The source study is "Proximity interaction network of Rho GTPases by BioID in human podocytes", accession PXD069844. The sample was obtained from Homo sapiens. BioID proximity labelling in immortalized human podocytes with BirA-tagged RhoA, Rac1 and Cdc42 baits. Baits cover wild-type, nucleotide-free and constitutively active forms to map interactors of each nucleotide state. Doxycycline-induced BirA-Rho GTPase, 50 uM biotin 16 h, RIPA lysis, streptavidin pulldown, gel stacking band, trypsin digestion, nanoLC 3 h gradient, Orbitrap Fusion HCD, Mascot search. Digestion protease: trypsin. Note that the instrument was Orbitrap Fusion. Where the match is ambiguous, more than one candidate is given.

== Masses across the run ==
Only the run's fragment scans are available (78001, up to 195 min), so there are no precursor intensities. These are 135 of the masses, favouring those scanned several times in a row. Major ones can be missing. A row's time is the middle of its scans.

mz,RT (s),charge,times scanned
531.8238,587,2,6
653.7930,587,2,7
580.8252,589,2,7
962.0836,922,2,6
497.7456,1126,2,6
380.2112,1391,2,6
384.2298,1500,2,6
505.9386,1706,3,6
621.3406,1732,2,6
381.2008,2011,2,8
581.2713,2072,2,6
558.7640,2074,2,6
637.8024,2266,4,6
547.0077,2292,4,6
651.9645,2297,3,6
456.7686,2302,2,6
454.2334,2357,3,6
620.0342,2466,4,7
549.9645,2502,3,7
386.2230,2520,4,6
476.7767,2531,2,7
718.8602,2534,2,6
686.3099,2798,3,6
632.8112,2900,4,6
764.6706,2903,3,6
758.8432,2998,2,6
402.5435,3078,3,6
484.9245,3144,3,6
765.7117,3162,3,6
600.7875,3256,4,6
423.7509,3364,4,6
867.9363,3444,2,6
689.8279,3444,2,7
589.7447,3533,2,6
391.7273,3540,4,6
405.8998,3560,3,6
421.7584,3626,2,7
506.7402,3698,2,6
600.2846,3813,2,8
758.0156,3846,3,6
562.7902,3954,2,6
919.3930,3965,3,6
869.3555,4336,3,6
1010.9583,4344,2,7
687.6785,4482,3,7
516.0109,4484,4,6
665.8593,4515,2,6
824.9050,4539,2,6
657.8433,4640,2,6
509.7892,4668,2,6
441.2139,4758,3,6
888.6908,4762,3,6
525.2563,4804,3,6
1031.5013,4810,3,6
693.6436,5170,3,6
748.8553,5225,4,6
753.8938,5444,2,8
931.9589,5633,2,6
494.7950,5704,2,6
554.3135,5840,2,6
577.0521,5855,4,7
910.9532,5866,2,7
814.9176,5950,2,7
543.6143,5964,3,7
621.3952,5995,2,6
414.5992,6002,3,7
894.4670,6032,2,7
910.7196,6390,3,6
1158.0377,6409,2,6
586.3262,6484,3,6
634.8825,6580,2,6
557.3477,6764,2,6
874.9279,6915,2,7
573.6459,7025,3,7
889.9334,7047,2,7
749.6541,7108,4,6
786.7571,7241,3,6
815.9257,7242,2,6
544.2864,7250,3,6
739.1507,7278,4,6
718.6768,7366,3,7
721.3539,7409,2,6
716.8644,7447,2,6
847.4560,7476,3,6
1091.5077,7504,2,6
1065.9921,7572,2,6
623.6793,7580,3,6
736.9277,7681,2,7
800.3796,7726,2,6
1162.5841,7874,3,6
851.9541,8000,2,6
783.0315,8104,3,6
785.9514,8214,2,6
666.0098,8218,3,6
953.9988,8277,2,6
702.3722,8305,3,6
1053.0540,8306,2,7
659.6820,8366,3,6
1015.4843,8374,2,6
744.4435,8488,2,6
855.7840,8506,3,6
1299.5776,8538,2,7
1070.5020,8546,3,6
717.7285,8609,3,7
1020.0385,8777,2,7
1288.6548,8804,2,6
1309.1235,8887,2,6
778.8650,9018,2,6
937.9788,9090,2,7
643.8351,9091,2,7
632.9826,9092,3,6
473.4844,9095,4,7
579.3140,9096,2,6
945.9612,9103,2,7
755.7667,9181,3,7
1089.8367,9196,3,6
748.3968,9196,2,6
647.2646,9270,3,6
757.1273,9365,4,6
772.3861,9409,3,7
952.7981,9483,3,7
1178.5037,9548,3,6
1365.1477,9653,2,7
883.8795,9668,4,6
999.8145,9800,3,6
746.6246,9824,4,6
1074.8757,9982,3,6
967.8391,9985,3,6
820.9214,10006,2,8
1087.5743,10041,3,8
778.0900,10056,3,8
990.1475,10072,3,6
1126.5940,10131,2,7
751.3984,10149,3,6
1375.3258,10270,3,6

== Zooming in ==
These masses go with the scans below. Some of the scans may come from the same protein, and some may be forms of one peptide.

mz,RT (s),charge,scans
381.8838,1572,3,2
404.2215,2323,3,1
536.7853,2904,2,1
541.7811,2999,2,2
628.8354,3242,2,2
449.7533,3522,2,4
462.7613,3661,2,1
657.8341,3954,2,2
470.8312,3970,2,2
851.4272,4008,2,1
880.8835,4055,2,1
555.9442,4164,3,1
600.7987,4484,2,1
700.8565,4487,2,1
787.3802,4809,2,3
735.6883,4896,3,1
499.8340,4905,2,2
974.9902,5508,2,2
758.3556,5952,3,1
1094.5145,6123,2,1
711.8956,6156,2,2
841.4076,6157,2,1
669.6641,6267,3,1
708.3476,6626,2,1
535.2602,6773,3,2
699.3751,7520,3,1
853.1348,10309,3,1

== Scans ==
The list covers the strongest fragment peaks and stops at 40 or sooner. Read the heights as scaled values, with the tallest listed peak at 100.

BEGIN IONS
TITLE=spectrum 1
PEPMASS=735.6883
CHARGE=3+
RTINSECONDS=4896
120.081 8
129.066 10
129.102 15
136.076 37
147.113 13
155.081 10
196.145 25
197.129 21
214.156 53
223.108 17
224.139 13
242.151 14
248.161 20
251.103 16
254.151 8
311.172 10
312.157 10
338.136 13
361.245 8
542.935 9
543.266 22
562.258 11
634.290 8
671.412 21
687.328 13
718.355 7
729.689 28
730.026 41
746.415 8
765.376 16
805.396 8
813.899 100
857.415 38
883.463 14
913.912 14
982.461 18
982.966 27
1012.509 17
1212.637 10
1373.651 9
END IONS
Fragment ions: [(147.113, "y1 +K"), (248.161, "y2 +T"), (361.245, "y3 +I"), (746.415, "y6 +QQE"), (883.463, "y7 +H"), (1012.509, "y8 +E"), (1212.637, "y10 +SI"), (1373.651, "y11 +C(cm)"), (687.328, "y11²⁺"), (765.376, "y13²⁺ +GV"), (813.899, "y14²⁺ +P"), (857.415, "y15²⁺ +S"), (982.461, "y17²⁺ +SY"), (242.151, "b2 +QI"), (129.102, "y1-H2O"), (805.396, "y14-NH3²⁺"), (224.139, "b2-H2O"), (311.172, "b3-H2O"), (312.157, "b3-NH3"), (562.258, "b5-NH3"), (913.912, "b16-H2O²⁺"), (214.156, "a2"), (729.689, "prec-H2O³⁺"), (730.026, "prec-NH3³⁺"), (155.081, "internal-PG"), (223.108, "internal-SY-CO"), (251.103, "internal-SY"), (254.151, "internal-PGV"), (338.136, "internal-SYS"), (136.076, "Imm-Y"), (982.966, "y17²⁺ 13C")]
Likeliest peptide: QISYSPGVC(cm)SIEHQQEITK
Match probability: 0.99

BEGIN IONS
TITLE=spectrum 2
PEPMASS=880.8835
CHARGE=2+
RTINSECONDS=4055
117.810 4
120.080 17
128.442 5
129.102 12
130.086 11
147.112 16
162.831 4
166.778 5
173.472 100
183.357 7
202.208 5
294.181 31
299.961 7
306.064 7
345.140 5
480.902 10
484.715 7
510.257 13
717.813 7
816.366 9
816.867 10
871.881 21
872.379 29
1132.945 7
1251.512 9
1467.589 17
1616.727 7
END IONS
Fragment ions: [(147.112, "y1 +K"), (294.181, "y2 +F"), (510.257, "y4 +SE"), (816.366, "y13²⁺"), (345.140, "b3 +ESQ"), (1251.512, "b10"), (1467.589, "b12 +SE"), (129.102, "y1-H2O"), (130.086, "y1-NH3"), (871.881, "prec-H2O²⁺"), (872.379, "prec-NH3²⁺"), (120.080, "Imm-F"), (816.867, "y13²⁺ 13C")]
Likeliest peptide: ESQSEREEFESEFK
Match probability: 0.90

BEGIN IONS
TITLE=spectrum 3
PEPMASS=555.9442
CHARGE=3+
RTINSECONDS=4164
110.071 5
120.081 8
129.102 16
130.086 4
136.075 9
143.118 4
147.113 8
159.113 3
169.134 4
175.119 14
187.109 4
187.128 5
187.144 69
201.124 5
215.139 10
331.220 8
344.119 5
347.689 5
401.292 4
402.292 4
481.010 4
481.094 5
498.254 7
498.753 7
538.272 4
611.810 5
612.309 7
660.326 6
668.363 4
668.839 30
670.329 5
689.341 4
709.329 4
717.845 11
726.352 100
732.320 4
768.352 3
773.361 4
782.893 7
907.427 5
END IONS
Fragment ions: [(175.119, "y1 +R"), (331.220, "y2 +R"), (347.689, "y5²⁺ +AYE"), (498.254, "y8²⁺ +ATE"), (611.810, "y10²⁺ +NL"), (668.839, "y11²⁺ +N"), (726.352, "y12²⁺ +D"), (782.893, "y13²⁺ +L"), (215.139, "b2 +TL"), (907.427, "y7-NH3"), (660.326, "y11-NH3²⁺"), (717.845, "y12-NH3²⁺"), (187.144, "a2"), (136.075, "Imm-Y"), (498.753, "y8²⁺ 13C"), (612.309, "y10²⁺ 13C")]
Likeliest peptide: TLDNNLATEAYERR
Match probability: 0.99

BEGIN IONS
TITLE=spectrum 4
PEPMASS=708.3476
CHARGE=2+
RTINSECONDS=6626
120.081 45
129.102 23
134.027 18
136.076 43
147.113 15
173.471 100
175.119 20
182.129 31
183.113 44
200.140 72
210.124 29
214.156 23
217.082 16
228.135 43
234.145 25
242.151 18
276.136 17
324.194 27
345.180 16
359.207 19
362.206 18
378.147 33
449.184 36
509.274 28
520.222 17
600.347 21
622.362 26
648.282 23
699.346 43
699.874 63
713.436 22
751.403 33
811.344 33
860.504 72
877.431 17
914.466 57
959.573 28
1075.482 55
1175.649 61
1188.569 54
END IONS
Fragment ions: [(147.113, "y1 +K"), (234.145, "y2 +S"), (362.206, "y3 +Q"), (509.274, "y4 +F"), (622.362, "y5 +L"), (751.403, "y6 +E"), (914.466, "y7 +Y"), (1075.482, "y8 +C(cm)"), (1188.569, "y9 +L"), (228.135, "b2 +QV"), (129.102, "y1-H2O"), (345.180, "y3-NH3"), (210.124, "b2-H2O"), (324.194, "b3-NH3"), (200.140, "a2"), (699.346, "prec-H2O²⁺"), (276.136, "internal-FQ"), (120.081, "Imm-F"), (136.076, "Imm-Y")]
Likeliest peptide: QVLC(cm)YELFQSK
Match probability: 0.99

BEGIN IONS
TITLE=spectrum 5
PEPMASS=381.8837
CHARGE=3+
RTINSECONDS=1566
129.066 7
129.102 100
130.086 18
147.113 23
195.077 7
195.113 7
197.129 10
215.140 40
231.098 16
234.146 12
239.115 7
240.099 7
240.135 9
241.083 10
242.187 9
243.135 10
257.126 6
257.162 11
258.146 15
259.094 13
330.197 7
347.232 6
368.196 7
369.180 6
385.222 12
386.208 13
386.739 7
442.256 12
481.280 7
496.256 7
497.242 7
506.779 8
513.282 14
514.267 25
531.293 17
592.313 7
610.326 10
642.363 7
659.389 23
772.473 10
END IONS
Fragment ions: [(147.113, "y1 +K"), (531.293, "y4 +QQQ"), (659.389, "y5 +K"), (330.197, "y5²⁺"), (772.473, "y6 +L"), (386.739, "y6²⁺"), (243.135, "b2 +LE"), (129.102, "y1-H2O"), (130.086, "y1-NH3"), (257.162, "y2-H2O"), (258.146, "y2-NH3"), (385.222, "y3-H2O"), (386.208, "y3-NH3"), (513.282, "y4-H2O"), (514.267, "y4-NH3"), (642.363, "y5-NH3"), (442.256, "y7-H2O²⁺"), (506.779, "y8-H2O²⁺"), (215.140, "a2"), (231.098, "internal-EE-CO"), (241.083, "internal-EE-H2O"), (242.187, "internal-LK"), (257.126, "internal-QQ"), (259.094, "internal-EE")]
Likeliest peptide: LEELKQQQK
Match probability: 0.99

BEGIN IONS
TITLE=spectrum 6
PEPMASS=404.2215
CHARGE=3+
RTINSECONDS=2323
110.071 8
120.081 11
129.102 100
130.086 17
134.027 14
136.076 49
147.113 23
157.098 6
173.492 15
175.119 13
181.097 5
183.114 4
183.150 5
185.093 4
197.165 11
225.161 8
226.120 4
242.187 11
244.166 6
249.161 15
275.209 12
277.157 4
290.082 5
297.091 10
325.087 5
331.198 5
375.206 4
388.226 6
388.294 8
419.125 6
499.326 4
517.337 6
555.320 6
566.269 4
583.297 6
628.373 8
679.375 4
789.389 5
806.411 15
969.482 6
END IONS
Fragment ions: [(147.113, "y1 +K"), (275.209, "y2 +K"), (388.294, "y3 +L"), (517.337, "y4 +E"), (806.411, "y6 +C(cm)Q"), (969.482, "y7 +Y"), (242.187, "b2 +KL"), (566.269, "b4 +YC(cm)"), (129.102, "y1-H2O"), (130.086, "y1-NH3"), (499.326, "y4-H2O"), (628.373, "y5-NH3"), (789.389, "y6-NH3"), (225.161, "b2-NH3"), (388.226, "b3-NH3"), (419.125, "internal-C(cm)QE"), (136.076, "Imm-Y")]
Likeliest peptide: KLYC(cm)QELKK
Match probability: 0.99

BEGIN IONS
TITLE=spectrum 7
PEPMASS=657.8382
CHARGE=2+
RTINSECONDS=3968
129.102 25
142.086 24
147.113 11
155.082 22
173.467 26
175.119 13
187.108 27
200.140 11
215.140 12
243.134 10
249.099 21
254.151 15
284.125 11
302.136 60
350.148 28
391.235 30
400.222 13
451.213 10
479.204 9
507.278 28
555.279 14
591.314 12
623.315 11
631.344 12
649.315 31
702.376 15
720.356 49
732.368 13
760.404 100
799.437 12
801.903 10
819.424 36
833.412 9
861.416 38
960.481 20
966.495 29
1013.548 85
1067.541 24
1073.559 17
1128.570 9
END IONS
Fragment ions: [(147.113, "y1 +K"), (391.235, "y3 +PF"), (760.404, "y7"), (1013.548, "y10 +PGV"), (507.278, "y10²⁺"), (1128.570, "y11 +D"), (302.136, "b2 +K(cm)D"), (555.279, "b5 +PGV"), (129.102, "y1-H2O"), (284.125, "b2-H2O"), (254.151, "internal-PGV")]
Likeliest peptide: K(cm)DPGVPNSAPFK
Match probability: 0.40

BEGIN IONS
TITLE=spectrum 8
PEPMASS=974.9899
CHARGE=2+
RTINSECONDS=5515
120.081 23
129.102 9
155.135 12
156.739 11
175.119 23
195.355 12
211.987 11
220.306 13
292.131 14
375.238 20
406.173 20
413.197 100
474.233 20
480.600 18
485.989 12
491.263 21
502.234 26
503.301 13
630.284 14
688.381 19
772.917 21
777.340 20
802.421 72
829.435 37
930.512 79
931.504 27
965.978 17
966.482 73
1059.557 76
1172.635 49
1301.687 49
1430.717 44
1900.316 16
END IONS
Fragment ions: [(175.119, "y1 +R"), (375.238, "y3 +SI"), (503.301, "y4 +Q"), (688.381, "y6 +NA"), (802.421, "y7 +N"), (930.512, "y8 +K"), (1059.557, "y9 +E"), (1172.635, "y10 +L"), (1301.687, "y11 +E"), (1430.717, "y12 +E"), (829.435, "y14²⁺ +NL"), (292.131, "b3 +SGF"), (406.173, "b4 +N"), (777.340, "b7 +LEE"), (502.234, "b5-NH3"), (630.284, "b6-H2O"), (965.978, "prec-H2O²⁺"), (966.482, "prec-NH3²⁺"), (120.081, "Imm-F")]
Likeliest peptide: SGFNLEELEKNNAQSIR
Match probability: 0.99

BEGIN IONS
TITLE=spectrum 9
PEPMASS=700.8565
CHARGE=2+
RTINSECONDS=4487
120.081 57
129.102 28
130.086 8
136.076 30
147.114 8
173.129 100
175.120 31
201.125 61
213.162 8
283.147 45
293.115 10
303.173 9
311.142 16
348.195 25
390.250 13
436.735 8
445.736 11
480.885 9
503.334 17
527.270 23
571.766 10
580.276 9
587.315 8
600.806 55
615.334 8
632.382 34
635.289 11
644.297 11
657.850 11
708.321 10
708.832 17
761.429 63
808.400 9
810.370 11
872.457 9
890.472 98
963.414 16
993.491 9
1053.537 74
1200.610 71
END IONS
Fragment ions: [(175.120, "y1 +R"), (390.250, "y3 +SK"), (503.334, "y4 +L"), (632.382, "y5 +E"), (761.429, "y6 +E"), (890.472, "y7 +E"), (445.736, "y7²⁺"), (1053.537, "y8 +Y"), (527.270, "y8²⁺"), (1200.610, "y9 +F"), (600.806, "y9²⁺"), (201.125, "b2 +SI"), (348.195, "b3 +F"), (872.457, "y7-H2O"), (436.735, "y7-H2O²⁺"), (173.129, "a2"), (283.147, "internal-FY-CO"), (293.115, "internal-YE"), (311.142, "internal-FY"), (120.081, "Imm-F"), (136.076, "Imm-Y")]
Likeliest peptide: SIFYEEELSKR
Match probability: 0.99

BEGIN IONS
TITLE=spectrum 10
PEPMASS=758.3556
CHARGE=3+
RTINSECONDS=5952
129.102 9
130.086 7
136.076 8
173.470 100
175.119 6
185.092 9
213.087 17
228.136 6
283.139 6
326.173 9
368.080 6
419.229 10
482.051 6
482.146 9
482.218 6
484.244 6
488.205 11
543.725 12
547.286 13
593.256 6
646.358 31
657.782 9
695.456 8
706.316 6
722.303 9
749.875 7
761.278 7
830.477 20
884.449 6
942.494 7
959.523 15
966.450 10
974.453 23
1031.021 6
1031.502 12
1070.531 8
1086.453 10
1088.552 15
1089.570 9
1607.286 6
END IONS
Fragment ions: [(419.229, "y4"), (547.286, "y5 +Q"), (646.358, "y6 +V"), (830.477, "y8 +AI"), (959.523, "y9 +E"), (1088.552, "y10 +E"), (974.453, "y17²⁺"), (213.087, "b2 +DP"), (326.173, "b3 +L"), (1086.453, "b9"), (543.725, "b9²⁺"), (593.256, "b10²⁺ +V"), (657.782, "b11²⁺ +E"), (722.303, "b12²⁺ +E"), (129.102, "y1-H2O"), (130.086, "y1-NH3"), (942.494, "y9-NH3"), (1070.531, "y19-H2O²⁺"), (185.092, "a2"), (228.136, "internal-QV")]
Likeliest peptide: DPLGC(cm)RC(cm)PQVEEAIVQSGQK
Match probability: 0.90

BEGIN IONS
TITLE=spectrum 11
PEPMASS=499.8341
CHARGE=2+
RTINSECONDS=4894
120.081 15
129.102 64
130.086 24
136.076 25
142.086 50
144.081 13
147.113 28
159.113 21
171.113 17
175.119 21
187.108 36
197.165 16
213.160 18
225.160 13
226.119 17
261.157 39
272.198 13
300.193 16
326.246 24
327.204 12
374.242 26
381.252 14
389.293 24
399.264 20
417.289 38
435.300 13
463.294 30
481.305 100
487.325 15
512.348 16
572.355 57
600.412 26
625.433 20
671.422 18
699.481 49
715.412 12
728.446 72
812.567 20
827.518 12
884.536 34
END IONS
Fragment ions: [(147.113, "y1 +K"), (261.157, "y2 +N"), (374.242, "y3 +L"), (487.325, "y4 +I"), (600.412, "y5 +L"), (699.481, "y6 +V"), (812.567, "y7 +L"), (300.193, "b2 +K(cm)L"), (399.264, "b3 +V"), (512.348, "b4 +L"), (625.433, "b5 +I"), (129.102, "y1-H2O"), (130.086, "y1-NH3"), (381.252, "b3-H2O"), (159.113, "a1"), (272.198, "a2"), (326.246, "internal-LVL")]
Likeliest peptide: K(cm)LVLILNK
Match probability: 0.75

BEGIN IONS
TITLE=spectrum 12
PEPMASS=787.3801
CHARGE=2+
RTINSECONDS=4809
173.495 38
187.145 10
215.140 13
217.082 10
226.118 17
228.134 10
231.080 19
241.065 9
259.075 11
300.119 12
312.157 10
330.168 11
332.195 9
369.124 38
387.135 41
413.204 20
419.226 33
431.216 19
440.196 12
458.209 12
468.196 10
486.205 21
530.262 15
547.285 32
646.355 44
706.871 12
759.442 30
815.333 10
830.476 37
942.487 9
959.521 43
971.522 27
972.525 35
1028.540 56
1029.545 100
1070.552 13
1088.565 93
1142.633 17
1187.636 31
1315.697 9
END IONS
Compared with scan 10, this peptide measures about 699.30 Da lighter. The peaks in common include scan 10's y4, y5, y6, y8, y9 and y10.
Fragment ions: [(332.195, "y3 +GQK"), (419.226, "y4 +S"), (547.285, "y5 +Q"), (646.355, "y6 +V"), (759.442, "y7 +I"), (830.476, "y8 +A"), (959.521, "y9 +E"), (1088.565, "y10 +E"), (1187.636, "y11 +V"), (1315.697, "y12 +Q"), (706.871, "y13²⁺ +P"), (259.075, "b2 +C(cm)P"), (387.135, "b3 +Q"), (486.205, "b4 +V"), (815.333, "b7 +EEA"), (530.262, "y5-NH3"), (942.487, "y9-NH3"), (1070.552, "y10-H2O"), (241.065, "b2-H2O"), (369.124, "b3-H2O"), (468.196, "b4-H2O"), (231.080, "a2"), (458.209, "a4"), (226.118, "internal-PQ"), (228.134, "internal-QV")]
Likeliest peptide: C(cm)PQVEEAIVQSGQK
Match probability: 0.99

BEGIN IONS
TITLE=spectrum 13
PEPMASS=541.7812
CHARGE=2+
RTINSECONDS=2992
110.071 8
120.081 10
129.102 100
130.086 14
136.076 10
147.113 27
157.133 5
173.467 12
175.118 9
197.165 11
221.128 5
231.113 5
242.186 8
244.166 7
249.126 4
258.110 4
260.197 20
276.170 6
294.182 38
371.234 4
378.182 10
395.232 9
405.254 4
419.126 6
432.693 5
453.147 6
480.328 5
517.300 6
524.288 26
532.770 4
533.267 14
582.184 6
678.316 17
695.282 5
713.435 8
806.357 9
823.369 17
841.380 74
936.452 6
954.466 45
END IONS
Relative to scan 6, this peptide measures about 128.09 Da lighter. The peaks in common include that scan's b2 and y1. Moved by the same mass: scan 6's y3 to 260.197 (y2 here), y6 to 678.316 (y5 here), y7 to 841.380 (y6 here).
Fragment ions: [(147.113, "y1 +K"), (260.197, "y2 +L"), (517.300, "y4 +QE"), (678.316, "y5 +C(cm)"), (841.380, "y6 +Y"), (954.466, "y7 +L"), (242.186, "b2 +KL"), (405.254, "b3 +Y"), (823.369, "b6 +C(cm)QE"), (936.452, "b7 +L"), (129.102, "y1-H2O"), (130.086, "y1-NH3"), (371.234, "y3-H2O"), (532.770, "prec-H2O²⁺"), (533.267, "prec-NH3²⁺"), (258.110, "internal-QE"), (419.126, "internal-C(cm)QE"), (453.147, "internal-YC(cm)Q"), (582.184, "internal-YC(cm)QE"), (136.076, "Imm-Y")]
Likeliest peptide: KLYC(cm)QELK
Match probability: 0.99

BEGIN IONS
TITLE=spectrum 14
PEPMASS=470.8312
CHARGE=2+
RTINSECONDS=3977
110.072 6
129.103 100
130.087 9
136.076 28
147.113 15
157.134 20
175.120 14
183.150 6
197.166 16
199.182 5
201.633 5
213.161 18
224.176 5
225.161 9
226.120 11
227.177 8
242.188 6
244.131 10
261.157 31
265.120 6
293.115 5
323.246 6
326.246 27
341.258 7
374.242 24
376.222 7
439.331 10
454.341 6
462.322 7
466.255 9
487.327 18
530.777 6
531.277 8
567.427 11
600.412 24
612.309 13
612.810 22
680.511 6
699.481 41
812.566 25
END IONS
Fragment ions: [(147.113, "y1 +K"), (261.157, "y2 +N"), (374.242, "y3 +L"), (487.327, "y4 +I"), (600.412, "y5 +L"), (699.481, "y6 +V"), (812.566, "y7 +L"), (242.188, "b2 +KL"), (341.258, "b3 +V"), (454.341, "b4 +L"), (567.427, "b5 +I"), (680.511, "b6 +L"), (129.103, "y1-H2O"), (130.087, "y1-NH3"), (244.131, "y2-NH3"), (224.176, "b2-H2O"), (225.161, "b2-NH3"), (323.246, "b3-H2O"), (462.322, "prec-NH3²⁺"), (199.182, "internal-LI-CO"), (213.161, "internal-LV"), (227.177, "internal-LI"), (326.246, "internal-LVL"), (439.331, "internal-LVLI")]
Likeliest peptide: KLVLILNK
Match probability: 0.99

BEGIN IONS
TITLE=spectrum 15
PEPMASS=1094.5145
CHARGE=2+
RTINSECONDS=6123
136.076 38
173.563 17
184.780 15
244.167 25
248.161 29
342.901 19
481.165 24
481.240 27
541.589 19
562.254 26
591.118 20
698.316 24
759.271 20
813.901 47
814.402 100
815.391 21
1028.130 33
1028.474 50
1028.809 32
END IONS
Fragment ions: [(248.161, "y2 +TK"), (813.901, "y14²⁺"), (562.254, "b5"), (815.391, "b8 +PGV"), (698.316, "b7-H2O"), (136.076, "Imm-Y")]
Likeliest peptide: (pyro)-QISYSPGVC(cm)SIEHQQEITK
Match probability: 0.60

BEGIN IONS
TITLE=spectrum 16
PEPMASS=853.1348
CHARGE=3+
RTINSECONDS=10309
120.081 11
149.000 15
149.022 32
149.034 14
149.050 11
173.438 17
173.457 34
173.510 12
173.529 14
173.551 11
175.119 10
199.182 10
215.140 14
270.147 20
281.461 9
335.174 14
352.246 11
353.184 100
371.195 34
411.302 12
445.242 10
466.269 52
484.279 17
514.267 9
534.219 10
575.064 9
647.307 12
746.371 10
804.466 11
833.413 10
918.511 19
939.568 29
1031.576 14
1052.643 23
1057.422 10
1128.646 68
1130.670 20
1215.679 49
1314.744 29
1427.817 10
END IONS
Fragment ions: [(175.119, "y1 +R"), (804.466, "y8"), (918.511, "y9 +N"), (1128.646, "y11 +PL"), (1215.679, "y12 +S"), (1314.744, "y13 +V"), (1427.817, "y14 +I"), (270.147, "b2 +(fo)-QI"), (371.195, "b3 +T"), (484.279, "b4 +I"), (353.184, "b3-H2O"), (466.269, "b4-H2O"), (215.140, "internal-IT"), (120.081, "Imm-F")]
Likeliest peptide: (fo)-QITIIDSPSFIVSPLNSSSALALR
Match probability: 0.40

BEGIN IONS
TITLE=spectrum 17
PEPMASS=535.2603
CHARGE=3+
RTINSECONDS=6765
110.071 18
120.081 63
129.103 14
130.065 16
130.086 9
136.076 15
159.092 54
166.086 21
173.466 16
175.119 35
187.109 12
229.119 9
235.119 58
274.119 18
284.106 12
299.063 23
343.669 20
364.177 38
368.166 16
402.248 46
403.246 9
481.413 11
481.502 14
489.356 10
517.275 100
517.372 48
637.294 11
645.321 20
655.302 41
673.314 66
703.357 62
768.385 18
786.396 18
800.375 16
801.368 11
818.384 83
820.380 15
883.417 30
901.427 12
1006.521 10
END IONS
Fragment ions: [(175.119, "y1 +R"), (402.248, "y3 +NI"), (517.275, "y4 +D"), (703.357, "y5 +W"), (818.384, "y6 +D"), (235.119, "b2 +HP"), (673.314, "b6"), (786.396, "b7 +I"), (901.427, "b8 +D"), (343.669, "y5-NH3²⁺"), (800.375, "y6-H2O"), (801.368, "y6-NH3"), (364.177, "b3-H2O"), (655.302, "b6-H2O"), (768.385, "b7-H2O"), (883.417, "b8-H2O"), (645.321, "a6"), (229.119, "internal-ID"), (110.071, "Imm-H"), (120.081, "Imm-F"), (159.092, "Imm-W")]
Likeliest peptide: HPFFSGIDWDNIR
Match probability: 0.99

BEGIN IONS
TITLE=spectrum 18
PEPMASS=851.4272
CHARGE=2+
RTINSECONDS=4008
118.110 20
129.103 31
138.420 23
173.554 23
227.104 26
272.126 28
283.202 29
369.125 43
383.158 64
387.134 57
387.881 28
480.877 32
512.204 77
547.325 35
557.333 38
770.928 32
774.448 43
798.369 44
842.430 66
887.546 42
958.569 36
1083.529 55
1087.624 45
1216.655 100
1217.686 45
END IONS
Relative to scan 12, this peptide measures about 128.09 Da heavier. The peaks in common include scan 12's b3. Shifted by that mass: scan 12's y4 to 547.325 (y5 here), y6 to 774.448 (y7 here), y7 to 887.546 (y8 here), y8 to 958.569 (y9 here), y9 to 1087.624 (y10 here).
Fragment ions: [(547.325, "y5"), (774.448, "y7 +VQ"), (887.546, "y8 +I"), (958.569, "y9 +A"), (1087.624, "y10 +E"), (1216.655, "y11 +E"), (770.928, "y14²⁺ +PQV"), (387.134, "b3 +C(cm)PQ"), (129.103, "y1-H2O"), (369.125, "b3-H2O"), (842.430, "prec-H2O²⁺")]
Likeliest peptide: C(cm)PQVEEAIVQSGQKK
Match probability: 0.99

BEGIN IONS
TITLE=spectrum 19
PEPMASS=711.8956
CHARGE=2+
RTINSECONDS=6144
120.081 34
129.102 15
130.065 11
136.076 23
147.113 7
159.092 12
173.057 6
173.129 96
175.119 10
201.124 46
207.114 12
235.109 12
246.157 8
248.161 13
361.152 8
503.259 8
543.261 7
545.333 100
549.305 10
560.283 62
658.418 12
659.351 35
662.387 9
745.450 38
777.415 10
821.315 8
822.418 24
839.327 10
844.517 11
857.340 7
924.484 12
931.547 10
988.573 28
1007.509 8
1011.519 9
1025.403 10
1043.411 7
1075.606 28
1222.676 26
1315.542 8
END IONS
Fragment ions: [(147.113, "y1 +K"), (248.161, "y2 +T"), (545.333, "y5 +PSI"), (658.418, "y6 +I"), (745.450, "y7 +S"), (844.517, "y8 +V"), (931.547, "y9 +S"), (988.573, "y10 +G"), (1075.606, "y11 +S"), (1222.676, "y12 +F"), (201.124, "b2 +TV"), (129.102, "y1-H2O"), (173.129, "a2"), (207.114, "internal-FS-CO"), (235.109, "internal-FS"), (120.081, "Imm-F")]
Likeliest peptide: TVFSGSVSIPSITK
Match probability: 0.99

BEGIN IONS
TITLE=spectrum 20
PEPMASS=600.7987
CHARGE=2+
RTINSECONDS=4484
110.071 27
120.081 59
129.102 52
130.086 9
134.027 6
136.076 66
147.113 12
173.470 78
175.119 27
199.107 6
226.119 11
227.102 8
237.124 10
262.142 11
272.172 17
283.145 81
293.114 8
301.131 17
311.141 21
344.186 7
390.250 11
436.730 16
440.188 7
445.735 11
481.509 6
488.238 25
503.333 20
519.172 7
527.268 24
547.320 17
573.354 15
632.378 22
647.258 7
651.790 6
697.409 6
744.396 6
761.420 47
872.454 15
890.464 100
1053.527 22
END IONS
Compared with scan 9, this peptide measures about 200.12 Da lighter. Shared peaks include that scan's y3, y4, y5, y6, y7, y7²⁺, y8 and y8²⁺.
Fragment ions: [(175.119, "y1 +R"), (390.250, "y3 +SK"), (503.333, "y4 +L"), (632.378, "y5 +E"), (761.420, "y6 +E"), (890.464, "y7 +E"), (445.735, "y7²⁺"), (1053.527, "y8 +Y"), (527.268, "y8²⁺"), (311.141, "b2 +FY"), (440.188, "b3 +E"), (744.396, "y6-NH3"), (872.454, "y7-H2O"), (436.730, "y7-H2O²⁺"), (283.145, "a2"), (293.114, "internal-YE"), (120.081, "Imm-F"), (136.076, "Imm-Y")]
Likeliest peptide: FYEEELSKR
Match probability: 0.99

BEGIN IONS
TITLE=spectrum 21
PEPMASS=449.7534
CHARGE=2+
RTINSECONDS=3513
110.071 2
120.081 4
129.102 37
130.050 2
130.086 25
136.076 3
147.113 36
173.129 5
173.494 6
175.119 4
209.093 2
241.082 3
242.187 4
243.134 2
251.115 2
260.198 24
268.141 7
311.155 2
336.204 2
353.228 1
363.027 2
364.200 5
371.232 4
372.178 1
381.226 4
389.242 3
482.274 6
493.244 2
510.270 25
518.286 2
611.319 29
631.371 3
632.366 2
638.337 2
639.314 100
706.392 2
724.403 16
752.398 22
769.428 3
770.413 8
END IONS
Fragment ions: [(147.113, "y1 +K"), (260.198, "y2 +L"), (389.242, "y3 +E"), (518.286, "y4 +E"), (631.371, "y5 +L"), (268.141, "b2 +(pyro)-QR"), (381.226, "b3 +L"), (510.270, "b4 +E"), (639.314, "b5 +E"), (752.398, "b6 +L"), (129.102, "y1-H2O"), (130.086, "y1-NH3"), (242.187, "y2-H2O"), (371.232, "y3-H2O"), (251.115, "b2-NH3"), (364.200, "b3-NH3"), (493.244, "b4-NH3"), (311.155, "b5-H2O²⁺"), (353.228, "a3"), (482.274, "a4"), (611.319, "a5"), (724.403, "a6"), (243.134, "internal-LE"), (372.178, "internal-LEE")]
Likeliest peptide: (pyro)-QRLEELK
Match probability: 0.99

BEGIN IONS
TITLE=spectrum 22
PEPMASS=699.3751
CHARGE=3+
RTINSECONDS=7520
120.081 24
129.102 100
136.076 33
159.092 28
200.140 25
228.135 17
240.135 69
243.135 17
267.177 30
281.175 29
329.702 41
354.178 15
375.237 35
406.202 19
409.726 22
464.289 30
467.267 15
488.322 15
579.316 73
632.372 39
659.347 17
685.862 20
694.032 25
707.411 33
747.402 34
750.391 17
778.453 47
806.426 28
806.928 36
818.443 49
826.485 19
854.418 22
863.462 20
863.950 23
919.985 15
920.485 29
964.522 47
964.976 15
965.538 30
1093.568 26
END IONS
Fragment ions: [(579.316, "y5"), (707.411, "y6 +K"), (778.453, "y7 +A"), (964.522, "y8 +W"), (1093.568, "y9 +E"), (806.426, "y13²⁺"), (919.985, "y15²⁺ +NI"), (243.135, "b4²⁺"), (129.102, "y1-H2O"), (159.092, "y3-H2O²⁺"), (240.135, "b2-H2O"), (354.178, "b3-H2O"), (467.267, "b4-H2O"), (750.391, "b12-H2O²⁺"), (120.081, "Imm-F"), (136.076, "Imm-Y"), (806.928, "y13²⁺ 13C"), (920.485, "y15²⁺ 13C")]
Likeliest peptide: EKNILEYLEWAKPFTSK
Match probability: 0.90

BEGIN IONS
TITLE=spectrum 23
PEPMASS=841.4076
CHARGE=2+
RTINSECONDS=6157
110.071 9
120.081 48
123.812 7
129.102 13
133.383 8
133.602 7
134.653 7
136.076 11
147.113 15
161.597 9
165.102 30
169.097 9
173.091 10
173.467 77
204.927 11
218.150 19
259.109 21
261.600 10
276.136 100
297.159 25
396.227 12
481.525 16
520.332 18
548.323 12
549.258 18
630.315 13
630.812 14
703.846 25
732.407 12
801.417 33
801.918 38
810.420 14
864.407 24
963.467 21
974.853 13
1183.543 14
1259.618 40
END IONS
Fragment ions: [(147.113, "y1 +K"), (218.150, "y2 +A"), (549.258, "y5 +SEN(deam)"), (864.407, "y8 +TDV"), (963.467, "y9 +V"), (1259.618, "y12 +PAQ"), (630.315, "y12²⁺"), (703.846, "y13²⁺ +F"), (276.136, "b2 +FQ"), (129.102, "y1-H2O"), (259.109, "b2-NH3"), (169.097, "internal-PA"), (297.159, "internal-PAQ"), (396.227, "internal-PAQV"), (120.081, "Imm-F"), (630.812, "y12²⁺ 13C")]
Likeliest peptide: FQFPAQVTDVSEN(deam)AK
Match probability: 0.95

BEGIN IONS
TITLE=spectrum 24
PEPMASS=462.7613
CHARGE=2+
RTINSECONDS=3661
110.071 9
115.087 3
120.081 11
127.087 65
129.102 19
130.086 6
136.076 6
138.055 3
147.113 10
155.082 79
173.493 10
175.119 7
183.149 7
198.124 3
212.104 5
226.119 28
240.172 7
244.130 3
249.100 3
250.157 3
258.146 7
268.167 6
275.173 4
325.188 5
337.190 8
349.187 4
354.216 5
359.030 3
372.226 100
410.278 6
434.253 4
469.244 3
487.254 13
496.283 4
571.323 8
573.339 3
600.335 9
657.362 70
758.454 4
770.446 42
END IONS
Fragment ions: [(147.113, "y1 +K"), (275.173, "y2 +Q"), (372.226, "y3 +P"), (487.254, "y4 +D"), (244.130, "y4²⁺"), (600.335, "y5 +I"), (657.362, "y6 +G"), (770.446, "y7 +L"), (434.253, "y8²⁺ +P"), (155.082, "b2 +GP"), (268.167, "b3 +L"), (325.188, "b4 +G"), (129.102, "y1-H2O"), (130.086, "y1-NH3"), (258.146, "y2-NH3"), (354.216, "y3-H2O"), (469.244, "y4-H2O"), (250.157, "b3-H2O"), (127.087, "a2"), (240.172, "a3"), (198.124, "internal-PQ-CO"), (226.119, "internal-PQ"), (496.283, "internal-PLGID")]
Likeliest peptide: GPLGIDPQK
Match probability: 0.99

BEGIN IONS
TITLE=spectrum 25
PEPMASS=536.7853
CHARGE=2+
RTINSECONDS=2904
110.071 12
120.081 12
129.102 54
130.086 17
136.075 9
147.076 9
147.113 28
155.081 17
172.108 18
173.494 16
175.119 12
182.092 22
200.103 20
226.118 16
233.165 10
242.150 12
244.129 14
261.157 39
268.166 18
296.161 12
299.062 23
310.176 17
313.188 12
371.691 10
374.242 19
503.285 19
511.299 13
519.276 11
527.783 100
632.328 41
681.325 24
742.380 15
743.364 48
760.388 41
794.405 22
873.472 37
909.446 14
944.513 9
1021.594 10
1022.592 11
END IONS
Fragment ions: [(147.113, "y1 +K"), (261.157, "y2 +N"), (374.242, "y3 +L"), (503.285, "y4 +E"), (632.328, "y5 +E"), (760.388, "y6 +Q"), (873.472, "y7 +I"), (944.513, "y8 +A"), (200.103, "b2 +QA"), (313.188, "b3 +I"), (129.102, "y1-H2O"), (130.086, "y1-NH3"), (244.129, "y2-NH3"), (742.380, "y6-H2O"), (743.364, "y6-NH3"), (371.691, "y6-H2O²⁺"), (182.092, "b2-H2O"), (296.161, "b3-NH3"), (681.325, "b6-H2O"), (794.405, "b7-H2O"), (172.108, "a2"), (527.783, "prec-H2O²⁺"), (242.150, "internal-IQ")]
Likeliest peptide: QAIQEELNK
Match probability: 0.99

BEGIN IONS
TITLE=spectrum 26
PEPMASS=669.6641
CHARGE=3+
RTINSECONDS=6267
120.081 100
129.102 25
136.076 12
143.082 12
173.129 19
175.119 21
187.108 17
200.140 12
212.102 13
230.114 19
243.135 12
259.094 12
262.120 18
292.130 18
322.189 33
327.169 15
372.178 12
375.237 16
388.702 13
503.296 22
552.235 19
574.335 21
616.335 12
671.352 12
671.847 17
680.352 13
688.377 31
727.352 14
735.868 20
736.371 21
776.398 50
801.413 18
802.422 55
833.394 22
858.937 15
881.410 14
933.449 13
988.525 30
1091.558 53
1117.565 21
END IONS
Compared with scan 8, this peptide measures about 58.01 Da heavier. Shared peaks include scan 8's b3, y1, y3, y4, y6 and y7. Shifted by that mass: scan 8's y8 to 988.525, y9 to 1117.565.
Fragment ions: [(175.119, "y1 +R"), (375.237, "y3 +SI"), (503.296, "y4 +Q"), (574.335, "y5 +A"), (688.377, "y6 +N"), (802.422, "y7 +N"), (988.525, "y8 +K(cm)"), (1117.565, "y9 +E"), (680.352, "y11²⁺ +EL"), (801.413, "y13²⁺ +LE"), (292.130, "b3 +SGF"), (671.352, "y6-NH3"), (735.868, "y12-H2O²⁺"), (243.135, "internal-LE"), (259.094, "internal-EE"), (262.120, "internal-FN"), (372.178, "internal-LEE"), (120.081, "Imm-F"), (736.371, "y12-H2O²⁺ 13C")]
Likeliest peptide: SGFNLEELEK(cm)NNAQSIR
Match probability: 0.75

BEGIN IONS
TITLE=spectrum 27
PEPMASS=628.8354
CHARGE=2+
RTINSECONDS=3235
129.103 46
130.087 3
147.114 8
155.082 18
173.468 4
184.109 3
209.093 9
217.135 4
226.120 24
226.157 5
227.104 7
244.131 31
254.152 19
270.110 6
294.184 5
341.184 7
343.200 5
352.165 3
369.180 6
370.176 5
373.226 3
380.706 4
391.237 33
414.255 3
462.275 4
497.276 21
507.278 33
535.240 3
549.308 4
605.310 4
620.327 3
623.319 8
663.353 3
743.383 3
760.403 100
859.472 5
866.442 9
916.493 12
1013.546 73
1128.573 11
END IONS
Fragment ions: [(147.114, "y1 +K"), (294.184, "y2 +F"), (391.237, "y3 +P"), (462.275, "y4 +A"), (549.308, "y5 +S"), (663.353, "y6 +N"), (760.403, "y7 +P"), (380.706, "y7²⁺"), (859.472, "y8 +V"), (916.493, "y9 +G"), (1013.546, "y10 +P"), (507.278, "y10²⁺"), (1128.573, "y11 +D"), (244.131, "b2 +KD"), (341.184, "b3 +P"), (497.276, "b5 +GV"), (866.442, "b9"), (129.103, "y1-H2O"), (130.087, "y1-NH3"), (373.226, "y3-H2O"), (743.383, "y7-NH3"), (226.120, "b2-H2O"), (227.104, "b2-NH3"), (620.327, "prec-NH3²⁺"), (155.082, "internal-PG"), (254.152, "internal-PGV"), (270.110, "internal-DPG"), (369.180, "internal-DPGV"), (370.176, "internal-PNSA")]
Likeliest peptide: KDPGVPNSAPFK
Match probability: 0.99

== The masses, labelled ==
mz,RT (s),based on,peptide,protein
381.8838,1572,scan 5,LEELKQQQK,GNL3
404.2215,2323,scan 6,KLYC(cm)QELKK,GNL3
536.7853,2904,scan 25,QAIQEELNK,CDC42BPA
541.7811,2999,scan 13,KLYC(cm)QELK,GNL3
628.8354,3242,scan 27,KDPGVPNSAPFK,GNL3
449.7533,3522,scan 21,(pyro)-QRLEELK,GNL3 (or a close relative)
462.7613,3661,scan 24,GPLGIDPQK,CDC42BPA
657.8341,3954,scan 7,K(cm)DPGVPNSAPFK (only a guess),"GNL3, if the peptide is right"
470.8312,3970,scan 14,KLVLILNK,GNL3
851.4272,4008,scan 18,C(cm)PQVEEAIVQSGQKK,GNL3
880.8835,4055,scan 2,ESQSEREEFESEFK,CDC42BPA
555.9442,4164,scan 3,TLDNNLATEAYERR,CDC42BPA
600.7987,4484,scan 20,FYEEELSKR,CDC42BPA
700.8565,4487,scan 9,SIFYEEELSKR,CDC42BPA
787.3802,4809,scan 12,C(cm)PQVEEAIVQSGQK,GNL3
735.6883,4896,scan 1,QISYSPGVC(cm)SIEHQQEITK,CDC42BPA
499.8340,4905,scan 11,K(cm)LVLILNK (uncertain),"GNL3, if the peptide is right"
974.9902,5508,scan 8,SGFNLEELEKNNAQSIR,GNL3
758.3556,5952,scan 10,DPLGC(cm)RC(cm)PQVEEAIVQSGQK,GNL3
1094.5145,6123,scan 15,(pyro)-QISYSPGVC(cm)SIEHQQEITK (uncertain),"CDC42BPA, if the peptide is right"
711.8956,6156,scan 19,TVFSGSVSIPSITK,CDC42BPA
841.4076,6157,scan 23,FQFPAQVTDVSEN(deam)AK,CDC42BPA
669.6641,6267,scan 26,SGFNLEELEK(cm)NNAQSIR (uncertain),"GNL3, if the peptide is right"
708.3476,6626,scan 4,QVLC(cm)YELFQSK,CDC42BPA
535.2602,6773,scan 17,HPFFSGIDWDNIR,CDC42BPA
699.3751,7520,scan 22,EKNILEYLEWAKPFTSK,CDC42BPA
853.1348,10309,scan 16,(fo)-QITIIDSPSFIVSPLNSSSALALR (only a guess),"GNL3, if the peptide is right"

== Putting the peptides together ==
- Scans 1, 2, 3, 4, 9, 17, 19, 20, 22, 23, 24 and 25: 12 peptides of Serine/threonine-protein kinase MRCK alpha (CDC42BPA, Q5VT25). These scans cover residues 50-66, 301-315, 340-352, 434-447, 670-688, 697-707, 749-762, 894-902, 1071-1079, 1337-1347 and 1606-1619 of its 1732 residues. Scan 15 may belong here too.
- Scans 5, 6, 8, 10, 12, 13, 14, 18, 21 and 27: 10 peptides of Guanine nucleotide-binding protein-like 3 (GNL3, Q9BVP2). These scans cover residues 46-57, 69-79, 128-136, 152-179 and 425-441 of its 549 residues. 1 of the peptides could also come from a close relative. Scans 7, 11, 16 and 26 may belong here too.